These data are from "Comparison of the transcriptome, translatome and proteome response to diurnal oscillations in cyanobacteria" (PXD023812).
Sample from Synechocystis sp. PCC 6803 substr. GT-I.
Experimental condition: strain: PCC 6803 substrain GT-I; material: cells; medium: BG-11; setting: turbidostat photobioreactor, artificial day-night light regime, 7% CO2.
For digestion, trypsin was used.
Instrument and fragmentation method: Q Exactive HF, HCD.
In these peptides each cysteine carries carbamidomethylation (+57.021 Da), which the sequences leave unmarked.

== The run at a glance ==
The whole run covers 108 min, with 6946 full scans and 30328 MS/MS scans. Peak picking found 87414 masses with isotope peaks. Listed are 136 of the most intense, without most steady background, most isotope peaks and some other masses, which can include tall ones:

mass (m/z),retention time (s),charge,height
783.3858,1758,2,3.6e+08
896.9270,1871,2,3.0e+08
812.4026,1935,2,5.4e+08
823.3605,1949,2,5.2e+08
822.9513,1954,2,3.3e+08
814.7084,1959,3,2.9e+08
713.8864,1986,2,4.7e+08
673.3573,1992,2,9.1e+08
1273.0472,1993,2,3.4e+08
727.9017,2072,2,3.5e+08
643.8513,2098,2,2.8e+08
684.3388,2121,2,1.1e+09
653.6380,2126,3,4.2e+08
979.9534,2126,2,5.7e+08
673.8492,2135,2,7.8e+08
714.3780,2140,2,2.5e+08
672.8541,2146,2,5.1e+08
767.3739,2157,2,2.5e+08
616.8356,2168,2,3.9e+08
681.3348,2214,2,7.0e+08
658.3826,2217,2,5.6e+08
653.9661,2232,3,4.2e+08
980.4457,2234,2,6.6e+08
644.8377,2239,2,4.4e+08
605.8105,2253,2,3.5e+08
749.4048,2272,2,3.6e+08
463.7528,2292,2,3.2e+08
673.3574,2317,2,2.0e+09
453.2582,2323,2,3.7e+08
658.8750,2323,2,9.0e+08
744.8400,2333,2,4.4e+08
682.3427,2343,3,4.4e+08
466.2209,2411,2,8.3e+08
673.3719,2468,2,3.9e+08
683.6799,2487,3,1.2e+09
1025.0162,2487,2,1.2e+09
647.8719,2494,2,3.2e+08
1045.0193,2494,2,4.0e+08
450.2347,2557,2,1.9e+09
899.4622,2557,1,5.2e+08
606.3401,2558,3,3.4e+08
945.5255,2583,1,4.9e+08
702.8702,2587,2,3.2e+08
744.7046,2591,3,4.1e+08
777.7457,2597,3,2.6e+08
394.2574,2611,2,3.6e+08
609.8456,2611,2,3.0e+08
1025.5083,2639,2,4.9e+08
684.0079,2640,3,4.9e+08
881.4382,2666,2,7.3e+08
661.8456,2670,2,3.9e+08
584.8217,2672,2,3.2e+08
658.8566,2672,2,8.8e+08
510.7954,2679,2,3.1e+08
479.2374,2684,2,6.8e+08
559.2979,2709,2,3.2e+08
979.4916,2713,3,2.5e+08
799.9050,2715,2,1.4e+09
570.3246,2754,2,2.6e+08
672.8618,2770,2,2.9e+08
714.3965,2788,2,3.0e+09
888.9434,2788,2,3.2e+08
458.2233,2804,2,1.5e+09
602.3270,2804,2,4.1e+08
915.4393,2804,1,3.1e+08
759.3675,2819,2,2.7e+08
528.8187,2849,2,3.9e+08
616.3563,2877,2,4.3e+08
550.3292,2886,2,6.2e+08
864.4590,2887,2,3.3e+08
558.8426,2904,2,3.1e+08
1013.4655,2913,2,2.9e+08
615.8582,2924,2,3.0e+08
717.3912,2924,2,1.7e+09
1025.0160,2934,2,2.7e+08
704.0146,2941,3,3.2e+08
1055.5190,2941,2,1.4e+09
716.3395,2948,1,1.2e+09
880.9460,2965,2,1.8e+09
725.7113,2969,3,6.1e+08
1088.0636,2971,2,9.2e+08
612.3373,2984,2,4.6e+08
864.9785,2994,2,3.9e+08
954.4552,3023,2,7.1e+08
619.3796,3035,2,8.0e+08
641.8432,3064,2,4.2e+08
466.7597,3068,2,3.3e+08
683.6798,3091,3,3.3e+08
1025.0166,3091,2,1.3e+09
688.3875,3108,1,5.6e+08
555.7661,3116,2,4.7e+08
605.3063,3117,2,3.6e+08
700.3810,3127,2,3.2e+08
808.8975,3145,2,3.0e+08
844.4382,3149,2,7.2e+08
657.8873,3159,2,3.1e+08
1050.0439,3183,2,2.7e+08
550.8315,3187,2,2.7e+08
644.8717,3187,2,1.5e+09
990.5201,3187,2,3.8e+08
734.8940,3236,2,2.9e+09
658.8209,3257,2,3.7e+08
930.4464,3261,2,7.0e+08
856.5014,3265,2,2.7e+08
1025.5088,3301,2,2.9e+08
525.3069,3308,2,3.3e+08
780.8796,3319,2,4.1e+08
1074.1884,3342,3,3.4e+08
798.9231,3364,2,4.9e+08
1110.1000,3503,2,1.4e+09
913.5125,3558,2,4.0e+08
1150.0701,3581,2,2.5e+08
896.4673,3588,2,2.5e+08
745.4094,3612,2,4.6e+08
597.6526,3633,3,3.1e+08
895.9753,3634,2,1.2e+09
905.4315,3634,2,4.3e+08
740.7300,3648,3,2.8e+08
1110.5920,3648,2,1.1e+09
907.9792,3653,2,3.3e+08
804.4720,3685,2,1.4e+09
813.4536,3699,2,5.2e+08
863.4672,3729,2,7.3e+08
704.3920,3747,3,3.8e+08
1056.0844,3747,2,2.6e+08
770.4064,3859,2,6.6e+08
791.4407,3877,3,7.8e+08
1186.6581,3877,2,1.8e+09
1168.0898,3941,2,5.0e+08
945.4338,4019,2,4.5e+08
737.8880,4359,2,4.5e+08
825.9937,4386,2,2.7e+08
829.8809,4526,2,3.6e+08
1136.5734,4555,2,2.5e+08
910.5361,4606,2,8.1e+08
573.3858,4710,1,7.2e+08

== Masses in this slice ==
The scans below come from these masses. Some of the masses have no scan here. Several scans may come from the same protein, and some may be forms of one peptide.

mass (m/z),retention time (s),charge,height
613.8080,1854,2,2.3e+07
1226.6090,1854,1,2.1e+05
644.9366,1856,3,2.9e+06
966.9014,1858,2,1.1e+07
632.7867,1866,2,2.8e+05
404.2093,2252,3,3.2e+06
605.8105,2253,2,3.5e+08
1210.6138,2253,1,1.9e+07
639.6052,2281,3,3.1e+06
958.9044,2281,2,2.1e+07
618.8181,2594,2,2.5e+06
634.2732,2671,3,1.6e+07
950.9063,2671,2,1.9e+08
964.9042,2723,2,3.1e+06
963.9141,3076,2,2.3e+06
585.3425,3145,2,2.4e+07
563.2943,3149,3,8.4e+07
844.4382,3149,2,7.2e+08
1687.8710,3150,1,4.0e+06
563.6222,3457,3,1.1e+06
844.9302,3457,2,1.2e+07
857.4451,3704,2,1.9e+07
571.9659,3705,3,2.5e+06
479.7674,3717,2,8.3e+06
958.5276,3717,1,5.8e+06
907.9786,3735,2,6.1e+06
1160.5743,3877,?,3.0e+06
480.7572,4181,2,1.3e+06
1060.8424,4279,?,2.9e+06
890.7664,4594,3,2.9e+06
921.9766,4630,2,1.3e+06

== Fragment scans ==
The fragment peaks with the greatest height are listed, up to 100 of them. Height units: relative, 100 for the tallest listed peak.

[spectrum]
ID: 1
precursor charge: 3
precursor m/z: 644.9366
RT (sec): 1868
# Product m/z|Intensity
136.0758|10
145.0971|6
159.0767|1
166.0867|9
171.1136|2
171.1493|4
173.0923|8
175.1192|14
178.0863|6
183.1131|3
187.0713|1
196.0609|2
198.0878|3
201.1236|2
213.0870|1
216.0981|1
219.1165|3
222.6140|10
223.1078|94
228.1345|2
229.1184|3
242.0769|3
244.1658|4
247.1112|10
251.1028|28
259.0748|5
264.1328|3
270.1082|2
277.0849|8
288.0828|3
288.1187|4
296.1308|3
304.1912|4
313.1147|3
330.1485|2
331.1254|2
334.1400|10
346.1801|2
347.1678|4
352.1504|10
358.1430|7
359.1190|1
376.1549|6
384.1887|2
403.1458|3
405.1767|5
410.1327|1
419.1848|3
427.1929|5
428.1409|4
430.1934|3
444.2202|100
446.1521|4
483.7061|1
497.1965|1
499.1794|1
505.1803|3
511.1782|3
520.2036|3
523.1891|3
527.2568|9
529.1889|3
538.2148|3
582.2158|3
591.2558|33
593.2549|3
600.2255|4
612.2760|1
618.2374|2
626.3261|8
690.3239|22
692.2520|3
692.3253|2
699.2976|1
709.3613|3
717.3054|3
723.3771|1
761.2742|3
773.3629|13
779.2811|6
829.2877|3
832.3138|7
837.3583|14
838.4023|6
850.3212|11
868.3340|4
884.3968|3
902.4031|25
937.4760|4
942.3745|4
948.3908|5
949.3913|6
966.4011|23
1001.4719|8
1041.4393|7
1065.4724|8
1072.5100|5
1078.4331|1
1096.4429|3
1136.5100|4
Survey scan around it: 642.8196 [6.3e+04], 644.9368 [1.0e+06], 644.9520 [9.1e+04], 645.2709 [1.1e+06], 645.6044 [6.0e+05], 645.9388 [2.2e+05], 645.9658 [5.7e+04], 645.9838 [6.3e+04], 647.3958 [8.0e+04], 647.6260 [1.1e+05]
Match: SYTADDGSAVEM[Oxidation]VM[Oxidation]PGDR, almost certain, 99%
Source protein: Elongation factor Tu (tuf, P74227)
Peak labels: 444.2202 y4+, 223.1078 a2+, 591.2558 y5+, 251.1028 b2+, 902.4031 y8-CH4SO+, 966.4011 y8+, 690.3239 y6+, 837.3583 y7+, 175.1192 y1+, 773.3629 y7-CH4SO+, 850.3212 b9-H2O+, 136.0758 imm. Y, 247.1112 internal M[Oxidation]V, 352.1504 b3+, 334.1400 b3-H2O+, 222.6140 y4++, 527.2568 y5-CH4SO+, 1065.4724 y9+, 626.3261 y6-CH4SO+, 277.0849 internal EM[Oxidation], 1001.4719 y9-CH4SO+, 173.0923 internal TA, 358.1430 internal VEM[Oxidation]-H2O, 145.0971 internal TA-CO, 949.3913 b10-H2O+, 376.1549 internal VEM[Oxidation], 779.2811 b8-H2O+, 1072.5100 y10-CH4SO+, 259.0748 internal EM[Oxidation]-H2O, 405.1767 b4-H2O+, 948.3908 y8-H2O+, 427.1929 y4-NH3+, 1136.5100 y10+, 288.1187 internal TAD, 347.1678 y3+, 868.3340 b9+, 403.1458 internal TADD, 219.1165 internal M[Oxidation]V-CO, 520.2036 b5-H2O+, 1096.4429 b11+, 523.1891 internal EM[Oxidation]VM[Oxidation], 419.1848 y7++, 296.1308 y5++, 229.1184 internal VE, 538.2148 b5+, 264.1328 y5-CH4SO++, 288.0828 internal DDG, 692.2520 b7-H2O+, 198.0878 internal GSA-H2O, 171.1136 internal AV, 331.1254 internal DGSA, 201.1236 internal VE-CO, 270.1082 internal PGD, 216.0981 internal GSA, 612.2760 y11++, 159.0767 internal SA, 1078.4331 b11-H2O+, 483.7061 y8++, 359.1190 internal ADDG, 187.0713 internal AD

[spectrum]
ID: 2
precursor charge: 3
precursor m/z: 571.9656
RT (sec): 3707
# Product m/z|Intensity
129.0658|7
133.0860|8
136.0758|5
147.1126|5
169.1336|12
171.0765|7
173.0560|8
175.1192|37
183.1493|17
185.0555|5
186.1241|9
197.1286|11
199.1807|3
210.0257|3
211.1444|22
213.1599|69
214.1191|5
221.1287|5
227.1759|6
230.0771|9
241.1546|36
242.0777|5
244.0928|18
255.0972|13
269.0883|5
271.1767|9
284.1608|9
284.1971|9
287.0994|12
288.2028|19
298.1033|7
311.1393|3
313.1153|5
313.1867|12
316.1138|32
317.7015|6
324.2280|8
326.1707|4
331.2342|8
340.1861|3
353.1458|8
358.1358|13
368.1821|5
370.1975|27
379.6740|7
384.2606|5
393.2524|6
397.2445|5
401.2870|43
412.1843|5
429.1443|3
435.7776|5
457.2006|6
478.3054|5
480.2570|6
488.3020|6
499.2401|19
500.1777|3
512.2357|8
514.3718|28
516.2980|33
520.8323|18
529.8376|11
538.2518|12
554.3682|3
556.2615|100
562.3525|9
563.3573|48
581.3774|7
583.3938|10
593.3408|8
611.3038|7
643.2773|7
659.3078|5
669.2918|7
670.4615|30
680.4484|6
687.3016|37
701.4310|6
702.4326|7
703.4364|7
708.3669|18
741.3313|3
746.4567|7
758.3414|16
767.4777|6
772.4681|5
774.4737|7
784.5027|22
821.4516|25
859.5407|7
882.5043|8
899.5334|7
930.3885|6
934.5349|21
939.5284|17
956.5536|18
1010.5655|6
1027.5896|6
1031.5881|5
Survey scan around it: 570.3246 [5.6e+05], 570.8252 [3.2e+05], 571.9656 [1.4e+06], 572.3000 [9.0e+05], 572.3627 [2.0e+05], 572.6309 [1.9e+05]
Match: [Delta:H(2)C(2)]-TLEEGMAGDNVGLLLR, highly likely, 90%
Source protein: Elongation factor Tu (tuf, P74227)
Peak labels: 556.2615 b5+, 213.1599 a2+, 401.2870 y3+, 687.3016 b6+, 175.1192 y1+, 241.1546 b2+, 316.1138 internal EEG, 670.4615 y6+, 514.3718 y4+, 370.1975 b3+, 784.5027 y7+, 288.2028 y2+, 499.2401 b4+, 956.5536 y9+, 244.0928 internal AGD, 939.5284 y9-NH3+, 758.3414 b7+, 358.1358 internal AGDN, 287.0994 internal GDN, 538.2518 b5-H2O+, 284.1971 internal GLL, 230.0771 internal DN, 271.1767 y2-NH3+, 186.1241 internal NV-CO, 173.0560 internal GD, 882.5043 y8-NH3+, 298.1033 internal EEG-H2O, 669.2918 b6-H2O+, 899.5334 y8+, 129.0658 internal AG, 767.4777 y7-NH3+, 1027.5896 y10+, 1010.5655 y10-NH3+, 930.3885 b9+, 227.1759 internal LL, 384.2606 y3-NH3+, 659.3078 a6+, 214.1191 internal NV, 554.3682 y5-NH3+, 199.1807 internal LL-CO

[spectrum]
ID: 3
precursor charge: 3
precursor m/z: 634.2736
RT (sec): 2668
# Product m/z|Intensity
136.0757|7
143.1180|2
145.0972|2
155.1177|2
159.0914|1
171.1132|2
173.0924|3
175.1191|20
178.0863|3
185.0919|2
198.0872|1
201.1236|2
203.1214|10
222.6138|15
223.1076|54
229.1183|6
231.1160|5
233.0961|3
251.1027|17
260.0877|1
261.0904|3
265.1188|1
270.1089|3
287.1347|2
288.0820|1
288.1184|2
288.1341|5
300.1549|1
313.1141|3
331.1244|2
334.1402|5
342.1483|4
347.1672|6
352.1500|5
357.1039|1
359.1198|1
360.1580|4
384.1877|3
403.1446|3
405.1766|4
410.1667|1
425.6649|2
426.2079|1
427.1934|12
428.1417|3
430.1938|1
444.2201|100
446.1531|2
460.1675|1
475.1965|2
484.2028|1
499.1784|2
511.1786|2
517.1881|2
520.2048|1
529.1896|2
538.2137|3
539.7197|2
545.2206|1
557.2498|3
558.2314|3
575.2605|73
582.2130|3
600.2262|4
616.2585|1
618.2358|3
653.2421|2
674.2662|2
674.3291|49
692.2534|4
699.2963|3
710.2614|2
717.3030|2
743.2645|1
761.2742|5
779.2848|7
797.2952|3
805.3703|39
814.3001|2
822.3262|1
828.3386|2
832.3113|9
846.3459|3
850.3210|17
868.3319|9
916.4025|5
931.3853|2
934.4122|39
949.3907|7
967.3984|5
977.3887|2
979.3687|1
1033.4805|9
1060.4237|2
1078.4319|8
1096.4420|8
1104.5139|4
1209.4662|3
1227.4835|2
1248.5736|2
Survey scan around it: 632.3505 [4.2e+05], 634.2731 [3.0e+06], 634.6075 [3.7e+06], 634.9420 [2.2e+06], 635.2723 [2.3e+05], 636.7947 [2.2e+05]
Relative to scan 1, this peptide measures about 31.99 Da lighter. Shared peaks include that scan's b3+, b5+, b9+, b11+, y1+, y3+, y4+ and y4++. Moved by the same mass: that scan's y7+ to 805.3703, y8+ to 934.4122, y9+ to 1033.4805, y10+ to 1104.5139.
Match: SYTADDGSAVEMVMPGDR, almost certain, 99%
Source protein: Elongation factor Tu (tuf, P74227)
Peak labels: 444.2201 y4+, 575.2605 y5+, 223.1076 a2+, 674.3291 y6+, 805.3703 y7+, 934.4122 y8+, 175.1191 y1+, 850.3210 b9-H2O+, 251.1027 b2+, 222.6138 y4++, 427.1934 y4-NH3+, 203.1214 internal MV-CO, 868.3319 b9+, 1033.4805 y9+, 1096.4420 b11+, 1078.4319 b11-H2O+, 779.2848 b8-H2O+, 949.3907 b10-H2O+, 136.0757 imm. Y, 229.1183 internal VE, 347.1672 y3+, 916.4025 y8-H2O+, 352.1500 b3+, 231.1160 internal MV, 967.3984 b10+, 334.1402 b3-H2O+, 288.1341 y5++, 360.1580 internal VEM, 405.1766 b4-H2O+, 1104.5139 y10+, 342.1483 internal VEM-H2O, 692.2534 b7-H2O+, 261.0904 internal EM, 557.2498 y5-H2O+, 797.2952 b8+, 233.0961 internal EM-CO, 173.0924 internal TA, 270.1089 internal PGD, 403.1446 internal TADD, 538.2137 b5+, 1209.4662 b12-H2O+, 558.2314 y5-NH3+, 288.1184 internal TAD, 143.1180 internal AV-CO, 171.1132 internal AV, 145.0972 internal TA-CO, 331.1244 internal DGSA, 653.2421 b6+, 710.2614 b7+, 201.1236 internal VE-CO, 1227.4835 b12+, 1248.5736 y12+, 520.2048 b5-H2O+, 300.1549 internal AVE, 426.2079 y4-H2O+, 260.0877 internal DGS, 265.1188 internal YT, 359.1198 internal ADDG, 288.0820 internal DDG

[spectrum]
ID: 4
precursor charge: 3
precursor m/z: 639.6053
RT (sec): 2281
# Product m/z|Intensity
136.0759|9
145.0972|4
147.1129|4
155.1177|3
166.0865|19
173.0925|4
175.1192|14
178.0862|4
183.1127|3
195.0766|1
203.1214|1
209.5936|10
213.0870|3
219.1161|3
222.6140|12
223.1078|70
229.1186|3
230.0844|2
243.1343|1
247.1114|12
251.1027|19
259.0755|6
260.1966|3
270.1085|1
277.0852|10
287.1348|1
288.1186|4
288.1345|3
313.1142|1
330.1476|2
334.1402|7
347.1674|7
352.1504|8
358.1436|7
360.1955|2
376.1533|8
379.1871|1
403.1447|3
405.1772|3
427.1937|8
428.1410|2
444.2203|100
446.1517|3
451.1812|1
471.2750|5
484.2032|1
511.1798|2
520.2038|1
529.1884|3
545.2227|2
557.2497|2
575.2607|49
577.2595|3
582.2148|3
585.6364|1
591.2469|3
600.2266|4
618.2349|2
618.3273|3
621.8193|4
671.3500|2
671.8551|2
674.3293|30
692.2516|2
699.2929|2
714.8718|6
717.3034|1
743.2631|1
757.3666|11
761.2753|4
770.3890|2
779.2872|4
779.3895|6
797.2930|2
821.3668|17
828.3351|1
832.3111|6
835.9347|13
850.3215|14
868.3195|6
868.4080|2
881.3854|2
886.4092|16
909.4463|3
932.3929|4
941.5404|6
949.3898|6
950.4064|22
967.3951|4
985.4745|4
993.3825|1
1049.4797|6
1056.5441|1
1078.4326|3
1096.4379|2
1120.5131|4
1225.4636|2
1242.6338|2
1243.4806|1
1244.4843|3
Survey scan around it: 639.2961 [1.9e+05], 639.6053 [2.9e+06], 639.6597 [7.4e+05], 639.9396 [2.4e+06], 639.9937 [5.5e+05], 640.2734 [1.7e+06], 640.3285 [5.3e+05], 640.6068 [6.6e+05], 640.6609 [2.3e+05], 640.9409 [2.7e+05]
Relative to scan 1, this peptide measures about 15.99 Da lighter. Shared peaks include scan 1's b2+, b3+, b11+, y1+, y3+, y4+ and y4++. Shifted by that mass, divided by the ion's charge: scan 1's y5+ to 575.2607, y5++ to 288.1345, y6+ to 674.3293, y7+ to 821.3668, y8+ to 950.4064.
Match: SYTADDGSAVEM[Oxidation]VMPGDR, almost certain, 99%
Source protein: Elongation factor Tu (tuf, P74227)
Peak labels: 444.2203 y4+, 223.1078 a2+, 575.2607 y5+, 674.3293 y6+, 950.4064 y8+, 251.1027 b2+, 821.3668 y7+, 886.4092 y8-CH4SO+, 175.1192 y1+, 850.3215 b9-H2O+, 247.1114 internal M[Oxidation]V, 222.6140 y4++, 757.3666 y7-CH4SO+, 277.0852 internal EM[Oxidation], 136.0759 imm. Y, 376.1533 internal VEM[Oxidation], 352.1504 b3+, 427.1937 y4-NH3+, 358.1436 internal VEM[Oxidation]-H2O, 334.1402 b3-H2O+, 347.1674 y3+, 259.0755 internal EM[Oxidation]-H2O, 1049.4797 y9+, 949.3898 b10-H2O+, 145.0972 internal TA-CO, 173.0925 internal TA, 779.2872 b8-H2O+, 967.3951 b10+, 288.1186 internal TAD, 1120.5131 y10+, 985.4745 y9-CH4SO+, 932.3929 y8-H2O+, 405.1772 b4-H2O+, 219.1161 internal M[Oxidation]V-CO, 1078.4326 b11-H2O+, 403.1447 internal TADD, 288.1345 y5++, 229.1186 internal VE, 1096.4379 b11+, 1225.4636 b12-H2O+, 692.2516 b7-H2O+, 557.2497 y5-H2O+, 797.2930 b8+, 270.1085 internal PGD, 451.1812 internal YTAD, 520.2038 b5-H2O+, 1243.4806 b12+

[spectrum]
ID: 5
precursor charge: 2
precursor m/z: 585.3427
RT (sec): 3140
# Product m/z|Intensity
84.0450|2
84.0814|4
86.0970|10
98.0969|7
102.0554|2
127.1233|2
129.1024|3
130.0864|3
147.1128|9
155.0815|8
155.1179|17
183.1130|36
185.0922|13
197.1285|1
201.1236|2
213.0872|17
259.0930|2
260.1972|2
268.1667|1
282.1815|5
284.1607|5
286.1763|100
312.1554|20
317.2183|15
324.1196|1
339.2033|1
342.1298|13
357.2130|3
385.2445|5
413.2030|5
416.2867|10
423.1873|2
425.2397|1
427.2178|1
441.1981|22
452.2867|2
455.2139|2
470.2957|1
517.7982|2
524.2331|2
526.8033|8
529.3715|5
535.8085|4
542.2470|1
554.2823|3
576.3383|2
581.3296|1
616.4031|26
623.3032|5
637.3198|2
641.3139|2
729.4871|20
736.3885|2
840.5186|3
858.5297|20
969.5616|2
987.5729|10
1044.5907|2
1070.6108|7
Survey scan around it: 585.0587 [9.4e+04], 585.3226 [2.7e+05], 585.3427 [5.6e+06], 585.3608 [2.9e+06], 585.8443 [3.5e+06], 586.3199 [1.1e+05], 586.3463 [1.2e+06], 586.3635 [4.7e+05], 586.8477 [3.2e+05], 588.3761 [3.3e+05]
Match: [Delta:H(2)C(2)]-VGEEISIVGIK, more likely than not, 65%
Source protein: Elongation factor Tu (tuf, P74227), if the peptide is right
Peak labels: 183.1130 b2+, 616.4031 y6+, 441.1981 b4+, 729.4871 y7+, 312.1554 b3+, 858.5297 y8+, 155.1179 a2+, 317.2183 y3+, 416.2867 y4+, 987.5729 y9+, 86.0970 imm. L/I, 147.1128 y1+, 98.0969 a1+, 284.1607 a3+, 529.3715 y5+, 413.2030 a4+, 623.3032 b6-H2O+, 84.0814 imm. K-NH3, 554.2823 b5+, 129.1024 y1-H2O+, 130.0864 y1-NH3+, 840.5186 y8-H2O+, 357.2130 internal SIVG, 201.1236 internal IS, 259.0930 internal EE, 260.1972 y2+, 1044.5907 y10+, 969.5616 y9-H2O+, 641.3139 b6+, 423.1873 b4-H2O+, 736.3885 b7-H2O+, 102.0554 imm. E, 84.0450 imm. E-H2O, 576.3383 precursor-H2O++

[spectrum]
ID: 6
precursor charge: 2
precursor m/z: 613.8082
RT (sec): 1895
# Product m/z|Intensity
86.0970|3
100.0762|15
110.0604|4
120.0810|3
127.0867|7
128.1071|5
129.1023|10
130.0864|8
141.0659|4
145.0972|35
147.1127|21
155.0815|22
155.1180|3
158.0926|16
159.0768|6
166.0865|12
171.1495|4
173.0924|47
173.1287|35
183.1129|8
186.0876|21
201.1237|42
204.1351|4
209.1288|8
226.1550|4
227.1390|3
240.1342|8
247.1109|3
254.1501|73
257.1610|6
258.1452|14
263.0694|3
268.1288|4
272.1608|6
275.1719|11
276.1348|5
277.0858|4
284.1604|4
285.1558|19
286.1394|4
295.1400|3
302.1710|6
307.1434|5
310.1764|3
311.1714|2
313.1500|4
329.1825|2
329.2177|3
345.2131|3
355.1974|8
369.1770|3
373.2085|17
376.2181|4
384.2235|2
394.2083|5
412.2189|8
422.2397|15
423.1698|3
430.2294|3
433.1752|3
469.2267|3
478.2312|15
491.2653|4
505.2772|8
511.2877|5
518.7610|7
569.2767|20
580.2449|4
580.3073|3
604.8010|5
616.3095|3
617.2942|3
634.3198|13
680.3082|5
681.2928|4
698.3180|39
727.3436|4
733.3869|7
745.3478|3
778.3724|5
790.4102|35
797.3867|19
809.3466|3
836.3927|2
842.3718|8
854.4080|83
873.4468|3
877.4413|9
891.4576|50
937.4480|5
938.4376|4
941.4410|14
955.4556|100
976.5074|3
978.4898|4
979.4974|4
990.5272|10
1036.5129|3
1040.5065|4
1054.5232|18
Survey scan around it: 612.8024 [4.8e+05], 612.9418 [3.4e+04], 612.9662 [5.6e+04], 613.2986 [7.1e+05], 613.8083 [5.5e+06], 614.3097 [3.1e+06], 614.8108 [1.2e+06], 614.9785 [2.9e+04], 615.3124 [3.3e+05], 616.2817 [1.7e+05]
Match: ATVTGVEM[Oxidation]FQK, almost certain, 99%
Source protein: Elongation factor Tu (tuf, P74227)
Peak labels: 955.4556 y8+, 854.4080 y7+, 254.1501 b3-H2O+, 891.4576 y8-CH4SO+, 173.0924 b2+, 201.1237 internal TV, 698.3180 y5+, 145.0972 a2+, 790.4102 y7-CH4SO+, 173.1287 internal TV-CO, 155.0815 b2-H2O+, 147.1127 y1+, 569.2767 y4+, 797.3867 y6+, 1054.5232 y9+, 373.2085 b4+, 478.2312 y8++, 422.2397 y3+, 258.1452 y2-NH3+, 634.3198 y5-CH4SO+, 275.1719 y2+, 129.1023 y1-H2O+, 990.5272 y9-CH4SO+, 130.0864 y1-NH3+, 412.2189 b5-H2O+, 505.2772 y4-CH4SO+, 183.1129 internal TV-H2O, 355.1974 b4-H2O+, 518.7610 y9-H2O++, 733.3869 y6-CH4SO+, 302.1710 internal TVT, 272.1608 b3+, 257.1610 y2-H2O+, 159.0768 internal TG, 680.3082 y5-H2O+, 604.8010 precursor-H2O++, 937.4480 y8-H2O+, 276.1348 internal FQ, 511.2877 b6-H2O+, 284.1604 internal TVT-H2O, 681.2928 y5-NH3+, 141.0659 internal TG-H2O, 268.1288 internal GVE-H2O, 938.4376 y8-NH3+, 286.1394 internal GVE, 277.0858 internal EM[Oxidation], 433.1752 internal GVEM[Oxidation], 430.2294 b5+, 423.1698 internal M[Oxidation]FQ, 1036.5129 y9-H2O+, 345.2131 a4+, 120.0810 imm. F, 469.2267 y8-H2O++, 836.3927 y7-H2O+

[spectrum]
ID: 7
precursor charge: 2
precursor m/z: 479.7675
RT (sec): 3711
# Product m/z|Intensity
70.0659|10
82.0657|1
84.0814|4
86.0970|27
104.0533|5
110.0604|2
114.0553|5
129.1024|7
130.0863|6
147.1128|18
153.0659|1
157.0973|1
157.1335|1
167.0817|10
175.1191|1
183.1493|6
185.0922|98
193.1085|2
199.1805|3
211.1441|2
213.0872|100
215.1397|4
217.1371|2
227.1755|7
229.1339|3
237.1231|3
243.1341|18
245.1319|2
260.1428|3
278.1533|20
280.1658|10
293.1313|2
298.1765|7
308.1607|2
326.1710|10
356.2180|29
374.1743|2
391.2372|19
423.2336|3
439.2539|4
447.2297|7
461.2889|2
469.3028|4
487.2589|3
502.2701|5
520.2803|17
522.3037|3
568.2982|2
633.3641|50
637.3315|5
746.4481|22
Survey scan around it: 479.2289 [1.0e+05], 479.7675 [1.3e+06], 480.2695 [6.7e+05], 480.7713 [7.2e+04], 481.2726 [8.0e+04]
Match: [Delta:H(2)C(2)]-DAILELMK, highly likely, 85%
Source protein: Elongation factor Tu (tuf, P74227)
Peak labels: 213.0872 b2+, 185.0922 a2+, 633.3641 y5+, 356.2180 internal ILE, 86.0970 imm. L/I, 746.4481 y6+, 278.1533 y2+, 391.2372 y3+, 243.1341 internal LE, 147.1128 y1+, 520.2803 y4+, 326.1710 b3+, 129.1024 y1-H2O+, 298.1765 a3+, 227.1755 internal IL, 130.0863 y1-NH3+, 502.2701 y4-H2O+, 114.0553 a1+, 104.0533 imm. M, 84.0814 imm. K-NH3, 439.2539 b4+, 469.3028 internal ILEL, 215.1397 internal LE-CO, 199.1805 internal IL-CO, 487.2589 internal LELM, 260.1428 y2-H2O+, 568.2982 b5+, 308.1607 b3-H2O+, 374.1743 internal ELM, 217.1371 internal LM-CO, 245.1319 internal LM

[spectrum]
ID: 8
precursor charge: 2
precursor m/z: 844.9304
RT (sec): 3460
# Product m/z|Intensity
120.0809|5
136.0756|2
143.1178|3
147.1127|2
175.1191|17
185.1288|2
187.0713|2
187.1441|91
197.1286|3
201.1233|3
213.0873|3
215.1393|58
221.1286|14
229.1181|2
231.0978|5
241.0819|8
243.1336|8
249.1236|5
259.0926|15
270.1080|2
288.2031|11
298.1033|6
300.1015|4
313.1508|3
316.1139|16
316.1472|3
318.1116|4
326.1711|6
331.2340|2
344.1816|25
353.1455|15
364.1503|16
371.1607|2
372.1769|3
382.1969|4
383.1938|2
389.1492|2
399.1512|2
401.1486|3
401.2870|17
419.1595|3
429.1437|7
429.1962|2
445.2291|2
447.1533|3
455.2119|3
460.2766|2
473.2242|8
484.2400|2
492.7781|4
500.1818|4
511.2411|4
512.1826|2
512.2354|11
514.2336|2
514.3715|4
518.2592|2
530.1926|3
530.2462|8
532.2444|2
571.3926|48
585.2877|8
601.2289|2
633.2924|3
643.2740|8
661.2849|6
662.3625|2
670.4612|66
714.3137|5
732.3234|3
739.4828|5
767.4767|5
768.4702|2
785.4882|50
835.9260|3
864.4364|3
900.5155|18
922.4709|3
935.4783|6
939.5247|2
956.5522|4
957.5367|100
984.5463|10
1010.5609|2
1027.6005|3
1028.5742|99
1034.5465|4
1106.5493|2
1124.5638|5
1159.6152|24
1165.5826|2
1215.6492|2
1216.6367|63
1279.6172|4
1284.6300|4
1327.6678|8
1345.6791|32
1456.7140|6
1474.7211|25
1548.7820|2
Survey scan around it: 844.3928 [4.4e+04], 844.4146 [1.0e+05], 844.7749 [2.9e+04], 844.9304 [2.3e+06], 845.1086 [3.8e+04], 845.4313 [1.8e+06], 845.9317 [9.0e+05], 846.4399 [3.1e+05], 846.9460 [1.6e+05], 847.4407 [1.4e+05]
Relative to scan 2, this peptide measures about 25.03 Da lighter. Shared peaks include that scan's y1+, y2+, y3+, y4+ and y6+.
Match: TLEEGMAGDN[Deamidated]VGLLLR, almost certain, 99%
Source protein: Elongation factor Tu (tuf, P74227)
Peak labels: 957.5367 y9+, 1028.5742 y10+, 187.1441 a2+, 670.4612 y6+, 1216.6367 y12+, 215.1393 b2+, 785.4882 y7+, 571.3926 y5+, 1345.6791 y13+, 344.1816 b3+, 1474.7211 y14+, 1159.6152 y11+, 900.5155 y8+, 175.1191 y1+, 401.2870 y3+, 316.1139 internal EEG, 259.0926 internal EE, 288.2031 y2+, 512.2354 b5-H2O+, 643.2740 b6-H2O+, 530.2462 b5+, 1327.6678 y13-H2O+, 243.1336 internal LE, 473.2242 b4+, 241.0819 internal EE-H2O, 298.1033 internal EEG-H2O, 1456.7140 y14-H2O+, 326.1711 b3-H2O+, 661.2849 b6+, 714.3137 b7-H2O+, 231.0978 internal EE-CO, 318.1116 internal EGM, 300.1015 internal EGM-H2O, 514.3715 y4+, 372.1769 internal LEE, 455.2119 b4-H2O+, 447.1533 internal EEGM, 197.1286 b2-H2O+, 732.3234 b7+, 633.2924 a6+, 835.9260 precursor-H2O++, 389.1492 internal EGMA, 939.5247 y9-H2O+, 429.1962 internal LEEG, 445.2291 a4+, 1010.5609 y10-H2O+, 187.0713 internal EG

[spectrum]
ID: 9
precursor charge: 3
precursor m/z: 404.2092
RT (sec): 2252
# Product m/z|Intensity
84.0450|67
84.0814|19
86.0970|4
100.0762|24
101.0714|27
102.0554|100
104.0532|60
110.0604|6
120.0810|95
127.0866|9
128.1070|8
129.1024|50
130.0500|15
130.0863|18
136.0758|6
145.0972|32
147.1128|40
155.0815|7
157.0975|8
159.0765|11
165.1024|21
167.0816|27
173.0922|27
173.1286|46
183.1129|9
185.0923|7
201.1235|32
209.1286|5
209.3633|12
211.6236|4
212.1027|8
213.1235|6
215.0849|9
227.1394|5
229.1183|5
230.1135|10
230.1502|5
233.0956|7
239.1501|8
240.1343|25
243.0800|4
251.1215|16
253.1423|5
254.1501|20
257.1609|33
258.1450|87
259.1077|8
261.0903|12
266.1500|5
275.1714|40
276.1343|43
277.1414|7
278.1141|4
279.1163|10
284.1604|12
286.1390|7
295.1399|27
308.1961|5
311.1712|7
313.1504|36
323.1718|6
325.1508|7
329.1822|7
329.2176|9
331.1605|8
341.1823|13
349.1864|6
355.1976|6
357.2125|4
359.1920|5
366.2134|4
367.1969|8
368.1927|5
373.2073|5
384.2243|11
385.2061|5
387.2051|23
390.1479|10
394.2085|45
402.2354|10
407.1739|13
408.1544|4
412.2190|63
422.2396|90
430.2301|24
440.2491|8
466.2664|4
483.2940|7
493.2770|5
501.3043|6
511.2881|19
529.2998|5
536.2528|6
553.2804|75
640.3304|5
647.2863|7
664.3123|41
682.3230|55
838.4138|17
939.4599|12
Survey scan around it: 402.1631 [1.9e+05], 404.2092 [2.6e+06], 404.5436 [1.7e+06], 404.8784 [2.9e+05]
Compared with scan 6, this peptide measures about 16.00 Da lighter. The peaks in common include that scan's b2+, b4+, b5+, y1+, y2+ and y3+. Shifted by that mass: that scan's y4+ to 553.2804, y5+ to 682.3230, y7+ to 838.4138, y8+ to 939.4599.
Match: ATVTGVEMFQK, almost certain, 99%
Source protein: Elongation factor Tu (tuf, P74227)
Peak labels: 102.0554 imm. E, 120.0810 imm. F, 422.2396 y3+, 258.1450 y2-NH3+, 553.2804 y4+, 84.0450 imm. E-H2O, 412.2190 b5-H2O+, 104.0532 imm. M, 682.3230 y5+, 129.1024 y1-H2O+, 173.1286 internal TV-CO, 276.1343 internal FQ, 664.3123 y5-H2O+, 275.1714 y2+, 147.1128 y1+, 257.1609 y2-H2O+, 145.0972 a2+, 201.1235 internal TV, 173.0922 b2+, 101.0714 imm. Q, 430.2301 b5+, 254.1501 b3-H2O+, 511.2881 b6-H2O+, 84.0814 imm. K-NH3, 130.0863 y1-NH3+, 838.4138 y7+, 251.1215 internal MF-CO, 407.1739 internal MFQ, 261.0903 internal EM, 939.4599 y8+, 159.0765 internal TG, 279.1163 internal MF, 402.2354 a5+, 183.1129 internal TV-H2O, 157.0975 internal GV, 233.0956 internal EM-CO, 277.1414 y4++, 155.0815 b2-H2O+, 286.1390 internal GVE, 536.2528 y4-NH3+, 501.3043 a6+, 355.1976 b4-H2O+, 529.2998 b6+, 229.1183 internal VE, 640.3304 b7-H2O+, 359.1920 internal TVTG, 373.2073 b4+, 243.0800 internal EM-H2O, 357.2125 internal VTGV, 211.6236 y3++

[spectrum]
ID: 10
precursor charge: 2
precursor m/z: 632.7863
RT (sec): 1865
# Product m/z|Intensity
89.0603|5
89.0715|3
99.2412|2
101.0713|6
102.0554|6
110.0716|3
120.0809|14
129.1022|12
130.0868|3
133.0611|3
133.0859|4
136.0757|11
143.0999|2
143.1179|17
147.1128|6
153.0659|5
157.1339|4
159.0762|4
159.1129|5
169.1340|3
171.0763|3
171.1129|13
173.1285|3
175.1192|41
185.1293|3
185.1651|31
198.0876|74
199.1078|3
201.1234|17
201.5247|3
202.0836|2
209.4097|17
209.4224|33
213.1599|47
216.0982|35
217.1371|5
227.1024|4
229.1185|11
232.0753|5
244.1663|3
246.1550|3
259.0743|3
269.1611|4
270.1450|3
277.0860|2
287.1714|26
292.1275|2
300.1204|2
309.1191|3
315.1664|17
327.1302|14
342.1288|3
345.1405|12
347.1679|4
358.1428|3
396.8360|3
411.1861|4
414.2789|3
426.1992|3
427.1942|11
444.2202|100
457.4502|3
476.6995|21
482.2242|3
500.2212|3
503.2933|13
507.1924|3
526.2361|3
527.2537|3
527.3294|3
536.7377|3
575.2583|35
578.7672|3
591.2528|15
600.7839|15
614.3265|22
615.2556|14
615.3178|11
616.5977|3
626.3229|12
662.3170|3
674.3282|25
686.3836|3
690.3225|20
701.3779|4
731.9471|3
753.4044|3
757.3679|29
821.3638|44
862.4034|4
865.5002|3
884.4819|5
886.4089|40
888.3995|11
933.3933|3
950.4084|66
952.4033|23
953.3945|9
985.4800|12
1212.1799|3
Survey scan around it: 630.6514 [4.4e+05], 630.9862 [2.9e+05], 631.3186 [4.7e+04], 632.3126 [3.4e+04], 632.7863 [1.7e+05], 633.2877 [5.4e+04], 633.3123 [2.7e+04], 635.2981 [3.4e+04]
Against scan 4, this peptide measures about 652.24 Da lighter. Recurring here: that scan's y1+, y3+, y4+, y5+, y6+ and y8+. Shifted by that mass: that scan's b10+ to 315.1664 (b4+ here).
Match: GSAVEM[Oxidation]VMPGDR, highly likely, 90% / GSAVEMVM[Oxidation]PGDR, less likely, 5%
These differ only in where the modification sits.
Source protein: Elongation factor Tu (tuf, P74227)
Peak labels, taking the likeliest candidate: 444.2202 y4+, 198.0876 b3-H2O+, 950.4084 y8+, 175.1192 y1+, 886.4089 y8-CH4SO+, 216.0982 b3+, 575.2583 y5+, 757.3679 y7-CH4SO+, 287.1714 a4+, 674.3282 y6+, 143.1179 internal AV-CO, 201.1234 internal VE-CO, 315.1664 b4+, 600.7839 precursor-CH4SO++, 171.1129 internal AV, 985.4800 y9-CH4SO+, 229.1185 internal VE, 427.1942 y4-NH3+, 102.0554 imm. E, 159.0762 internal SA, 411.1861 y7++, 347.1679 y3+, 426.1992 b5-H2O+, 507.1924 internal EM[Oxidation]VM, 259.0743 internal EM[Oxidation]-H2O, 277.0860 internal EM[Oxidation]

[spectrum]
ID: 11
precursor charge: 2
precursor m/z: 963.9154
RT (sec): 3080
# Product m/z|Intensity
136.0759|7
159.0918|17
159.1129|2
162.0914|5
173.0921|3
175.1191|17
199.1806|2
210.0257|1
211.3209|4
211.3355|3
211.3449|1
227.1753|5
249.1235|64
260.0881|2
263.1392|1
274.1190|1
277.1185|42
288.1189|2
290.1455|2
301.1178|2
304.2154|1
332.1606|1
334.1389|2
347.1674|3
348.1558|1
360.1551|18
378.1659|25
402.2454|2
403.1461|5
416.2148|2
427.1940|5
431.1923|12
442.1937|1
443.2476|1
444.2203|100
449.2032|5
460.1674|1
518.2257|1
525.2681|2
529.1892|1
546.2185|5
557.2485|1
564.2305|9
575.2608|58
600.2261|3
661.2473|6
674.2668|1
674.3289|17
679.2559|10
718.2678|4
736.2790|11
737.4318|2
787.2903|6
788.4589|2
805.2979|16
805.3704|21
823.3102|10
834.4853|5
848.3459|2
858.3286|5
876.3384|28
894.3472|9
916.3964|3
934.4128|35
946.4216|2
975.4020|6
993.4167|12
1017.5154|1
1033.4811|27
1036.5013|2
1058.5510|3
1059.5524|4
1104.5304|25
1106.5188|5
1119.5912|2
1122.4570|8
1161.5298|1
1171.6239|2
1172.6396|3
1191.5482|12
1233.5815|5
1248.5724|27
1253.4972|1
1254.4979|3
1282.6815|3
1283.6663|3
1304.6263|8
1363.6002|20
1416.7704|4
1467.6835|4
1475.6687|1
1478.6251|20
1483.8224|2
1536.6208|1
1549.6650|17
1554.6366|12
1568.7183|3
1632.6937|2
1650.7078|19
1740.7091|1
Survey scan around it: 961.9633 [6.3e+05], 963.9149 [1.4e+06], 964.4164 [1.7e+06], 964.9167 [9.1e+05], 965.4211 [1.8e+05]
Against scan 3, this peptide measures about 26.02 Da heavier. Shared peaks include that scan's y3+, y4+, y5+, y6+, y7+, y8+, y9+ and y12+. Moved by the same mass: that scan's b2+ to 277.1185, b3+ to 378.1659, b5+ to 564.2305, b6+ to 679.2559, b7+ to 736.2790.
Match: [Delta:H(2)C(2)]-SYTADDGSAVEMVMPGDR, about even, 60%
Source protein: Elongation factor Tu (tuf, P74227), if the peptide is right
Peak labels: 444.2203 y4+, 249.1235 a2+, 575.2608 y5+, 277.1185 b2+, 934.4128 y8+, 876.3384 b9-H2O+, 1033.4811 y9+, 1248.5724 y12+, 378.1659 b3+, 805.3704 y7+, 1363.6002 y13+, 1478.6251 y14+, 1650.7078 y16+, 360.1551 b3-H2O+, 674.3289 y6+, 175.1191 y1+, 1549.6650 y15+, 805.2979 b8-H2O+, 431.1923 b4-H2O+, 993.4167 b10+, 1191.5482 y11+, 736.2790 b7+, 679.2559 b6+, 823.3102 b8+, 564.2305 b5+, 894.3472 b9+, 1122.4570 b11+, 136.0759 imm. Y, 975.4020 b10-H2O+, 661.2473 b6-H2O+, 403.1461 internal TADD, 427.1940 y4-NH3+, 546.2185 b5-H2O+, 449.2032 b4+, 718.2678 b7-H2O+, 173.0921 internal TA, 347.1674 y3+, 916.3964 y8-H2O+, 288.1189 internal TAD, 1632.6937 y16-H2O+, 260.0881 internal DGS, 290.1455 y2+, 1253.4972 b12+, 557.2485 y5-H2O+

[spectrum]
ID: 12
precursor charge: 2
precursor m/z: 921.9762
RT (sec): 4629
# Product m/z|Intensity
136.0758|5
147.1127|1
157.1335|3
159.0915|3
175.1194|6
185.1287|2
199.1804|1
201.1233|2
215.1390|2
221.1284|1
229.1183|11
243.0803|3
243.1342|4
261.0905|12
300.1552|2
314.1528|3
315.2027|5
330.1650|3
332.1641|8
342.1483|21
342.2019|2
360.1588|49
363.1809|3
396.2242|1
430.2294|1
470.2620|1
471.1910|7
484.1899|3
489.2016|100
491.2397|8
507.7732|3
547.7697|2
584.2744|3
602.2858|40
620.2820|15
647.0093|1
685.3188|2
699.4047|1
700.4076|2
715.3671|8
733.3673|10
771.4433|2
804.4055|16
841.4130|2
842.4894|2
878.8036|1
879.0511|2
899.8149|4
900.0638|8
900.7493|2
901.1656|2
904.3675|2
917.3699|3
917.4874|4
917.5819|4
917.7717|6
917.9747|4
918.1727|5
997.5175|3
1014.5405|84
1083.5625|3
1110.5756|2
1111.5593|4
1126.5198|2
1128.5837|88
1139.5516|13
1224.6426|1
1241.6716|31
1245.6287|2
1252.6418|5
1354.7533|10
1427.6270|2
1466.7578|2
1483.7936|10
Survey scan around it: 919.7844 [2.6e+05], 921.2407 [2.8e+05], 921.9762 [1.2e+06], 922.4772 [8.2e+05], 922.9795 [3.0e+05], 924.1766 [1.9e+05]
Match: [Formyl]-MTVELINPIAIEQGMR, more likely than not, 65% / MT[Formyl]VELINPIAIEQGMR, less likely, 20%
These differ only in where the modification sits.
Source protein: Elongation factor Tu (tuf, P74227)
Peak labels, taking the likeliest candidate: 489.2016 b4+, 1128.5837 y10+, 1014.5405 y9+, 360.1588 b3+, 602.2858 b5+, 1241.6716 y11+, 342.1483 b3-H2O+, 804.4055 y7+, 620.2820 y5+, 261.0905 b2+, 229.1183 internal VE, 1354.7533 y12+, 733.3673 y6+, 1483.7936 y13+, 332.1641 a3+, 491.2397 y4+, 715.3671 b6+, 471.1910 b4-H2O+, 175.1194 y1+, 1111.5593 y10-NH3+, 243.1342 internal EL, 917.4874 y8+, 243.0803 b2-H2O+, 330.1650 internal TVE, 584.2744 b5-H2O+, 157.1335 internal IA-CO, 363.1809 y3+, 997.5175 y9-NH3+, 507.7732 y9++, 1466.7578 y13-NH3+, 201.1233 internal TV, 185.1287 internal IA, 342.2019 internal VEL, 215.1390 internal EL-CO, 1224.6426 y11-NH3+, 470.2620 internal ELIN, 396.2242 internal NPIA

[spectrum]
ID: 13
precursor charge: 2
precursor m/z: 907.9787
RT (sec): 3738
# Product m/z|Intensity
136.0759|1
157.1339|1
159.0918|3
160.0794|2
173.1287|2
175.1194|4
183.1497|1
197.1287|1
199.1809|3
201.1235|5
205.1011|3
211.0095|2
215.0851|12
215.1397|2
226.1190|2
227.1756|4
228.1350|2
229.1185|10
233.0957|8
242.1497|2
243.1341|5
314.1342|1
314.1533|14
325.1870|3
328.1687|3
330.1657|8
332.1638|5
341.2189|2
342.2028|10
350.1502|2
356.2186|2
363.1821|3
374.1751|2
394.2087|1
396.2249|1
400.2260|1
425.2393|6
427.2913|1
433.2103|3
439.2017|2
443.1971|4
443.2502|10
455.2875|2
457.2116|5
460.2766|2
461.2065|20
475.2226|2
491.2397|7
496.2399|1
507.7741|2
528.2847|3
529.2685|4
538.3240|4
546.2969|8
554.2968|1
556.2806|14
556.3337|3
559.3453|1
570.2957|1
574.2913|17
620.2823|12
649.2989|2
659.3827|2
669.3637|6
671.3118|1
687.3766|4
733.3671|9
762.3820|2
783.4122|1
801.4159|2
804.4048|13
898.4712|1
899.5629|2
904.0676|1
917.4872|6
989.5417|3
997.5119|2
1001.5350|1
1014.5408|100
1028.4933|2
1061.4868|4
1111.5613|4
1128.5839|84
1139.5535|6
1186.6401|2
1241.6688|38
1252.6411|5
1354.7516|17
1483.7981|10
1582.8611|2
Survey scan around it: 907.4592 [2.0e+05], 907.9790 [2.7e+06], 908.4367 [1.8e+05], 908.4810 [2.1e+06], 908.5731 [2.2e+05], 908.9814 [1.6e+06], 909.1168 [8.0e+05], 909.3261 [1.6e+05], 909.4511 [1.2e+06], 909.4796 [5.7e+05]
Match: MTVELINPIAIEQGMR, almost certain, 99%
Source protein: Elongation factor Tu (tuf, P74227)
Peak labels: 1014.5408 y9+, 1128.5839 y10+, 1241.6688 y11+, 461.2065 b4+, 1354.7516 y12+, 574.2913 b5+, 556.2806 b5-H2O+, 314.1533 b3-H2O+, 804.4048 y7+, 215.0851 b2-H2O+, 620.2823 y5+, 443.2502 internal TVEL, 229.1185 internal VE, 1483.7981 y13+, 342.2028 internal VEL, 733.3671 y6+, 233.0957 b2+, 330.1657 internal TVE, 546.2969 a5+, 491.2397 y4+, 917.4872 y8+, 669.3637 b6-H2O+, 332.1638 b3+, 243.1341 internal EL, 201.1235 internal TV, 227.1756 internal LI, 443.1971 b4-H2O+, 687.3766 b6+, 175.1194 y1+, 1111.5613 y10-NH3+, 325.1870 internal INP, 363.1821 y3+, 433.2103 a4+, 199.1809 internal LI-CO, 205.1011 a2+, 356.2186 internal ELI, 455.2875 internal VELI, 228.1350 internal IN, 997.5119 y9-NH3+, 1582.8611 y14+, 507.7741 y9++, 801.4159 b7+, 341.2189 internal LIN, 215.1397 internal EL-CO, 173.1287 internal TV-CO, 659.3827 a6+, 396.2249 internal NPIA, 783.4122 b7-H2O+, 898.4712 b8+

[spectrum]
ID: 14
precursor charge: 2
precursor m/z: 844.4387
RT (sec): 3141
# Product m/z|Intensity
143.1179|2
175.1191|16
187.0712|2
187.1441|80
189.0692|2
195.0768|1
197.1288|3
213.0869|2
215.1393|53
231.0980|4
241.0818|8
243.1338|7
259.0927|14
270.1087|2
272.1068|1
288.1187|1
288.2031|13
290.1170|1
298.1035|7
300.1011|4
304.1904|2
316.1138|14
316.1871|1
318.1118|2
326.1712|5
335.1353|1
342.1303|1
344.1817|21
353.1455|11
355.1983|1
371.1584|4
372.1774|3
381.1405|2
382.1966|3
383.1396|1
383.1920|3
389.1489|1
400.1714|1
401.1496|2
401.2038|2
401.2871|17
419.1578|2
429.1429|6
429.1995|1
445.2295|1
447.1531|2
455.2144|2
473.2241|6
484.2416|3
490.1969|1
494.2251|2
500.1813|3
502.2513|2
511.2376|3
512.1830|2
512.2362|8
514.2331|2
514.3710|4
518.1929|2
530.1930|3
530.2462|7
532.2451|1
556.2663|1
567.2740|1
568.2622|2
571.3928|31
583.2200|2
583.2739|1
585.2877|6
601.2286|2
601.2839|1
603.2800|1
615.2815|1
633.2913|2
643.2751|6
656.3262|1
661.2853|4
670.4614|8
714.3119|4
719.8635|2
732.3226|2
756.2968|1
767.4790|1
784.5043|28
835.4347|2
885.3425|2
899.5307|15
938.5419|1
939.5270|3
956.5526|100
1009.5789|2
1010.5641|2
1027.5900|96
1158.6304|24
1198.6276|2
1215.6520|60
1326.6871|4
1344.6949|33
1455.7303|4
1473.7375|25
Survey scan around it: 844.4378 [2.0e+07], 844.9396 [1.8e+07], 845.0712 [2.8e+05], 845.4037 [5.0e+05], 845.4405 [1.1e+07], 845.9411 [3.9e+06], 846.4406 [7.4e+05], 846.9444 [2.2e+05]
Against scan 8, the neutral mass is about 0.98 Da lighter. Recurring here: that scan's b6+, b7+, y1+, y2+, y3+, y4+, y5+ and y6+. Shifted by that mass: that scan's y7+ to 784.5043, y8+ to 899.5307, y9+ to 956.5526, y10+ to 1027.5900, y11+ to 1158.6304.
Match: TLEEGMAGDNVGLLLR, almost certain, 99%
Source protein: Elongation factor Tu (tuf, P74227)
Peak labels: 956.5526 y9+, 1027.5900 y10+, 187.1441 a2+, 1215.6520 y12+, 215.1393 b2+, 1344.6949 y13+, 571.3928 y5+, 784.5043 y7+, 1473.7375 y14+, 1158.6304 y11+, 344.1817 b3+, 401.2871 y3+, 175.1191 y1+, 899.5307 y8+, 316.1138 internal EEG, 259.0927 internal EE, 288.2031 y2+, 512.2362 b5-H2O+, 670.4614 y6+, 241.0818 internal EE-H2O, 243.1338 internal LE, 530.2462 b5+, 298.1035 internal EEG-H2O, 643.2751 b6-H2O+, 473.2241 b4+, 326.1712 b3-H2O+, 514.3710 y4+, 1455.7303 y14-H2O+, 714.3119 b7-H2O+, 1326.6871 y13-H2O+, 661.2853 b6+, 300.1011 internal EGM-H2O, 231.0980 internal EE-CO, 372.1774 internal LEE, 939.5270 y9-NH3+, 197.1288 b2-H2O+, 732.3226 b7+, 447.1531 internal EEGM, 1010.5641 y10-NH3+, 187.0712 internal EG, 318.1118 internal EGM, 189.0692 internal GM, 455.2144 b4-H2O+, 1009.5789 y10-H2O+, 633.2913 a6+, 502.2513 a5+, 1198.6276 y12-NH3+, 835.4347 precursor-H2O++, 767.4790 y7-NH3+, 429.1995 internal LEEG, 445.2295 a4+, 389.1489 internal EGMA, 938.5419 y9-H2O+, 316.1871 a3+

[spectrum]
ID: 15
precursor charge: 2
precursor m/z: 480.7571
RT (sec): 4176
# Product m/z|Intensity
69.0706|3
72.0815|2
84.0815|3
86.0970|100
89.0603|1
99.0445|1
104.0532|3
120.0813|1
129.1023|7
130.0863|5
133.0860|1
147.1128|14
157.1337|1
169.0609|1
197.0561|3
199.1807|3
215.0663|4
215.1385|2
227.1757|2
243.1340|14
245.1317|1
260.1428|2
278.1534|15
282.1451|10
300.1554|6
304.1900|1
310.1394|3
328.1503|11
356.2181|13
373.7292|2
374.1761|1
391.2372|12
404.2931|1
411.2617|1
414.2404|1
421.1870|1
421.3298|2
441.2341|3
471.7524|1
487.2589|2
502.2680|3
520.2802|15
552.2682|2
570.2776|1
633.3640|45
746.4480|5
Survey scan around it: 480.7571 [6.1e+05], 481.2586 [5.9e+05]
Compared with scan 7, the neutral mass is about 1.98 Da heavier. Shared peaks include that scan's y1+, y2+, y3+, y4+, y5+ and y6+. Shifted by that mass: that scan's b2+ to 215.0663, b3+ to 328.1503, b4+ to 441.2341, b5+ to 570.2776.
Match: [Formyl]-DAILELMK, more likely than not, 80%
Source protein: Elongation factor Tu (tuf, P74227), if the peptide is right
Peak labels: 86.0970 imm. L/I, 633.3640 y5+, 278.1534 y2+, 520.2802 y4+, 147.1128 y1+, 243.1340 internal LE, 356.2181 internal ILE, 391.2372 y3+, 328.1503 b3+, 129.1023 y1-H2O+, 300.1554 a3+, 130.0863 y1-NH3+, 746.4480 y6+, 215.0663 b2+, 104.0532 imm. M, 502.2680 y4-H2O+, 441.2341 b4+, 197.0561 b2-H2O+, 199.1807 internal IL-CO, 84.0815 imm. K-NH3, 310.1394 b3-H2O+, 260.1428 y2-H2O+, 227.1757 internal IL, 215.1385 internal LE-CO, 487.2589 internal LELM, 373.7292 y6++, 552.2682 b5-H2O+, 471.7524 precursor-H2O++, 570.2776 b5+, 245.1317 internal LM, 374.1761 internal ELM

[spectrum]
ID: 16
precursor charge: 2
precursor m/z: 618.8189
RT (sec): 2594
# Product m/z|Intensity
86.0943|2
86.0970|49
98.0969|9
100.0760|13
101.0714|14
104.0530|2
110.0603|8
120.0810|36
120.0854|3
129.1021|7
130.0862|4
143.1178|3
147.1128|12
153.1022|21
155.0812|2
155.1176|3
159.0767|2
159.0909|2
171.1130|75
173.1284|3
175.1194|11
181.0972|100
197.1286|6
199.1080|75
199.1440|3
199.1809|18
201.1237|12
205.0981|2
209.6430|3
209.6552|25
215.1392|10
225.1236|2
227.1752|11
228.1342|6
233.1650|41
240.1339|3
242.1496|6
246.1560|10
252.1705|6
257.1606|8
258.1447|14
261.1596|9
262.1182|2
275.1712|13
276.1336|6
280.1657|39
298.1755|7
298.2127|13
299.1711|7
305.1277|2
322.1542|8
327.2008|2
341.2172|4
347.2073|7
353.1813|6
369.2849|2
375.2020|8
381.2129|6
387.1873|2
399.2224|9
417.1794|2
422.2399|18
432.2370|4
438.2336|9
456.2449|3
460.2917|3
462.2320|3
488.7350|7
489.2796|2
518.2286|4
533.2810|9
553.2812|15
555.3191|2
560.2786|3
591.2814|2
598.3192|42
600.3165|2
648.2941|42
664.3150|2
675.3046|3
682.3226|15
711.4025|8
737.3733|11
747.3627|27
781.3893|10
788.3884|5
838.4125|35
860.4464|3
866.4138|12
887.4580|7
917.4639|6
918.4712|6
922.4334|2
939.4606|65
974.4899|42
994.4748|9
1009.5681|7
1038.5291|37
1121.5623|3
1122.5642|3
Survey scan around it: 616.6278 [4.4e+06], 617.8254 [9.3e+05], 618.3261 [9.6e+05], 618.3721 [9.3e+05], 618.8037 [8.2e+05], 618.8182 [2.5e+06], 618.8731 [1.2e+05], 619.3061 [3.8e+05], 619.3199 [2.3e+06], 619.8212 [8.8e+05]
Against scan 9, the neutral mass is about 26.02 Da heavier. Shared peaks include scan 9's y1+, y2+, y3+, y4+, y5+, y7+ and y8+. Shifted by that mass: scan 9's b2+ to 199.1080, b4+ to 399.2224, b5+ to 456.2449, b6+ to 555.3191.
Match: [Delta:H(2)C(2)]-ATVTGVEMFQK, highly likely, 85%
Source protein: Elongation factor Tu (tuf, P74227)
Peak labels: 181.0972 b2-H2O+, 199.1080 b2+, 171.1130 a2+, 939.4606 y8+, 280.1657 b3-H2O+, 1038.5291 y9+, 120.0810 imm. F, 838.4125 y7+, 422.2399 y3+, 553.2812 y4+, 682.3226 y5+, 101.0714 imm. Q, 258.1447 y2-NH3+, 275.1712 y2+, 201.1237 internal TV, 147.1128 y1+, 781.3893 y6+, 438.2336 b5-H2O+, 399.2224 b4+, 257.1606 y2-H2O+, 298.1755 b3+, 129.1021 y1-H2O+, 276.1336 internal FQ, 381.2129 b4-H2O+, 130.0862 y1-NH3+, 1122.5642 y10-H2O+ iso1, 1121.5623 y10-H2O+, 456.2449 b5+, 173.1284 internal TV-CO, 664.3150 y5-H2O+, 159.0767 internal TG, 387.1873 internal TGVE, 555.3191 b6+, 104.0530 imm. M, 417.1794 internal GVEM, 922.4334 y8-NH3+

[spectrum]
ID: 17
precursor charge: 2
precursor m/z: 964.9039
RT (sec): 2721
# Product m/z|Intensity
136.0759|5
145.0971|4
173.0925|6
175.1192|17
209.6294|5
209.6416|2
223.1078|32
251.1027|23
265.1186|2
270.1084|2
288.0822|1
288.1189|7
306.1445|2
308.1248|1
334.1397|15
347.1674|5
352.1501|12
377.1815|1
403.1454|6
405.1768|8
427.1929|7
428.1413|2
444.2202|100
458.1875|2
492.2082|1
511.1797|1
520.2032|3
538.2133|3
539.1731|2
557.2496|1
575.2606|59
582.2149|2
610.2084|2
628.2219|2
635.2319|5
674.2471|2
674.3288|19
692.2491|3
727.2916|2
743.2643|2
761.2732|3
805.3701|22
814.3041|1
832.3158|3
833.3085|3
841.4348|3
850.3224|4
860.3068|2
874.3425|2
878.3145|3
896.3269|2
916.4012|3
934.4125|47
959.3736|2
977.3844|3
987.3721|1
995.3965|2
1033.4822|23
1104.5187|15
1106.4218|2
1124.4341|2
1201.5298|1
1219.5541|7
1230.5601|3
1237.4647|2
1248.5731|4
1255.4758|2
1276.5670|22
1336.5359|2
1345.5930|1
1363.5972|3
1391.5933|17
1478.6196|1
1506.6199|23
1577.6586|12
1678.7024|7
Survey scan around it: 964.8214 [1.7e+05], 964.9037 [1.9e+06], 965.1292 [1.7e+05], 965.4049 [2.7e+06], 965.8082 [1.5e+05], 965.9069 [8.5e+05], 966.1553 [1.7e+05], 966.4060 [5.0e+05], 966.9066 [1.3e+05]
Against scan 3, the neutral mass is about 27.99 Da heavier. Recurring here: that scan's y3+, y4+, y5+, y6+, y7+, y8+, y9+ and y10+. Shifted by that mass: that scan's b9+ to 896.3269, b10+ to 995.3965, b11+ to 1124.4341, b12+ to 1255.4758, y12+ to 1276.5670.
Match: SYTADDGS[Formyl]AVEMVMPGDR, highly likely, 90%
Source protein: Elongation factor Tu (tuf, P74227)
Peak labels: 444.2202 y4+, 575.2606 y5+, 934.4125 y8+, 223.1078 a2+, 1506.6199 y14+, 251.1027 b2+, 1033.4822 y9+, 805.3701 y7+, 1276.5670 y12+, 674.3288 y6+, 175.1192 y1+, 1391.5933 y13+, 334.1397 b3-H2O+, 1104.5187 y10+, 1577.6586 y15+, 352.1501 b3+, 405.1768 b4-H2O+, 1678.7024 y16+, 288.1189 internal TAD, 1219.5541 y11+, 427.1929 y4-NH3+, 403.1454 internal TADD, 173.0925 internal TA, 635.2319 b6-H2O+, 136.0759 imm. Y, 347.1674 y3+, 145.0971 internal TA-CO, 520.2032 b5-H2O+, 692.2491 b7-H2O+, 977.3844 b10-H2O+, 916.4012 y8-H2O+, 878.3145 b9-H2O+, 538.2133 b5+, 896.3269 b9+, 995.3965 b10+, 265.1186 internal YT, 1124.4341 b11+, 270.1084 internal PGD, 1106.4218 b11-H2O+, 1336.5359 b13-H2O+, 1255.4758 b12+, 1237.4647 b12-H2O+, 288.0822 internal DDG, 1201.5298 y11-H2O+, 557.2496 y5-H2O+

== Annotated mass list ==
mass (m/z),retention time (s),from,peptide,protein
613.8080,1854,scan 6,ATVTGVEM[Oxidation]FQK,tuf
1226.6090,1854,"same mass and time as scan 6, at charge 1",ATVTGVEM[Oxidation]FQK,tuf
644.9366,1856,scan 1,SYTADDGSAVEM[Oxidation]VM[Oxidation]PGDR,tuf
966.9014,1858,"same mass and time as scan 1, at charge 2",SYTADDGSAVEM[Oxidation]VM[Oxidation]PGDR,tuf
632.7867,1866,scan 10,GSAVEM[Oxidation]VMPGDR (site uncertain),tuf
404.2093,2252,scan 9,ATVTGVEMFQK,tuf
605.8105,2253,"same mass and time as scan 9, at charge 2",ATVTGVEMFQK,tuf
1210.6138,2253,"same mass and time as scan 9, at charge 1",ATVTGVEMFQK,tuf
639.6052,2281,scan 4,SYTADDGSAVEM[Oxidation]VMPGDR,tuf
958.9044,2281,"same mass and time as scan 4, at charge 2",SYTADDGSAVEM[Oxidation]VMPGDR,tuf
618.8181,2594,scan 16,[Delta:H(2)C(2)]-ATVTGVEMFQK,tuf
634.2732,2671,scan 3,SYTADDGSAVEMVMPGDR,tuf
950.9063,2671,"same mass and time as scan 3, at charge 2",SYTADDGSAVEMVMPGDR,tuf
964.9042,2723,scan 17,SYTADDGS[Formyl]AVEMVMPGDR,tuf
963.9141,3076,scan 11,[Delta:H(2)C(2)]-SYTADDGSAVEMVMPGDR (uncertain),"tuf, if the peptide is right"
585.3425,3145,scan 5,[Delta:H(2)C(2)]-VGEEISIVGIK (uncertain),"tuf, if the peptide is right"
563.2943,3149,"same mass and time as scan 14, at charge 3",TLEEGMAGDNVGLLLR,tuf
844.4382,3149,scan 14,TLEEGMAGDNVGLLLR,tuf
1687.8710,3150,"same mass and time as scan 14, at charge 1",TLEEGMAGDNVGLLLR,tuf
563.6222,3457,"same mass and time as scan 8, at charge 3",TLEEGMAGDN[Deamidated]VGLLLR,tuf
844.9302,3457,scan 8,TLEEGMAGDN[Deamidated]VGLLLR,tuf
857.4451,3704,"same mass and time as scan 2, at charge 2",[Delta:H(2)C(2)]-TLEEGMAGDNVGLLLR,tuf
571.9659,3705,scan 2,[Delta:H(2)C(2)]-TLEEGMAGDNVGLLLR,tuf
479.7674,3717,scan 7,[Delta:H(2)C(2)]-DAILELMK,tuf
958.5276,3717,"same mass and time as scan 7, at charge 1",[Delta:H(2)C(2)]-DAILELMK,tuf
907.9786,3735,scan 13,MTVELINPIAIEQGMR,tuf
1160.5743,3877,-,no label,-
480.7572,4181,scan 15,[Formyl]-DAILELMK (uncertain),"tuf, if the peptide is right"
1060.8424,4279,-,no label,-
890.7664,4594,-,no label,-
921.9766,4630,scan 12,[Formyl]-MTVELINPIAIEQGMR (site uncertain),tuf

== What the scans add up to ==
- Scans 1, 2, 3, 4, 6, 7, 8, 9, 10, 12, 13, 14, 16 and 17: 6 peptides of Elongation factor Tu (tuf, P74227). These scans cover residues 187-194, 254-280, 344-361 and 364-379 of its 399 residues. Scans 5, 11 and 15 may belong here too.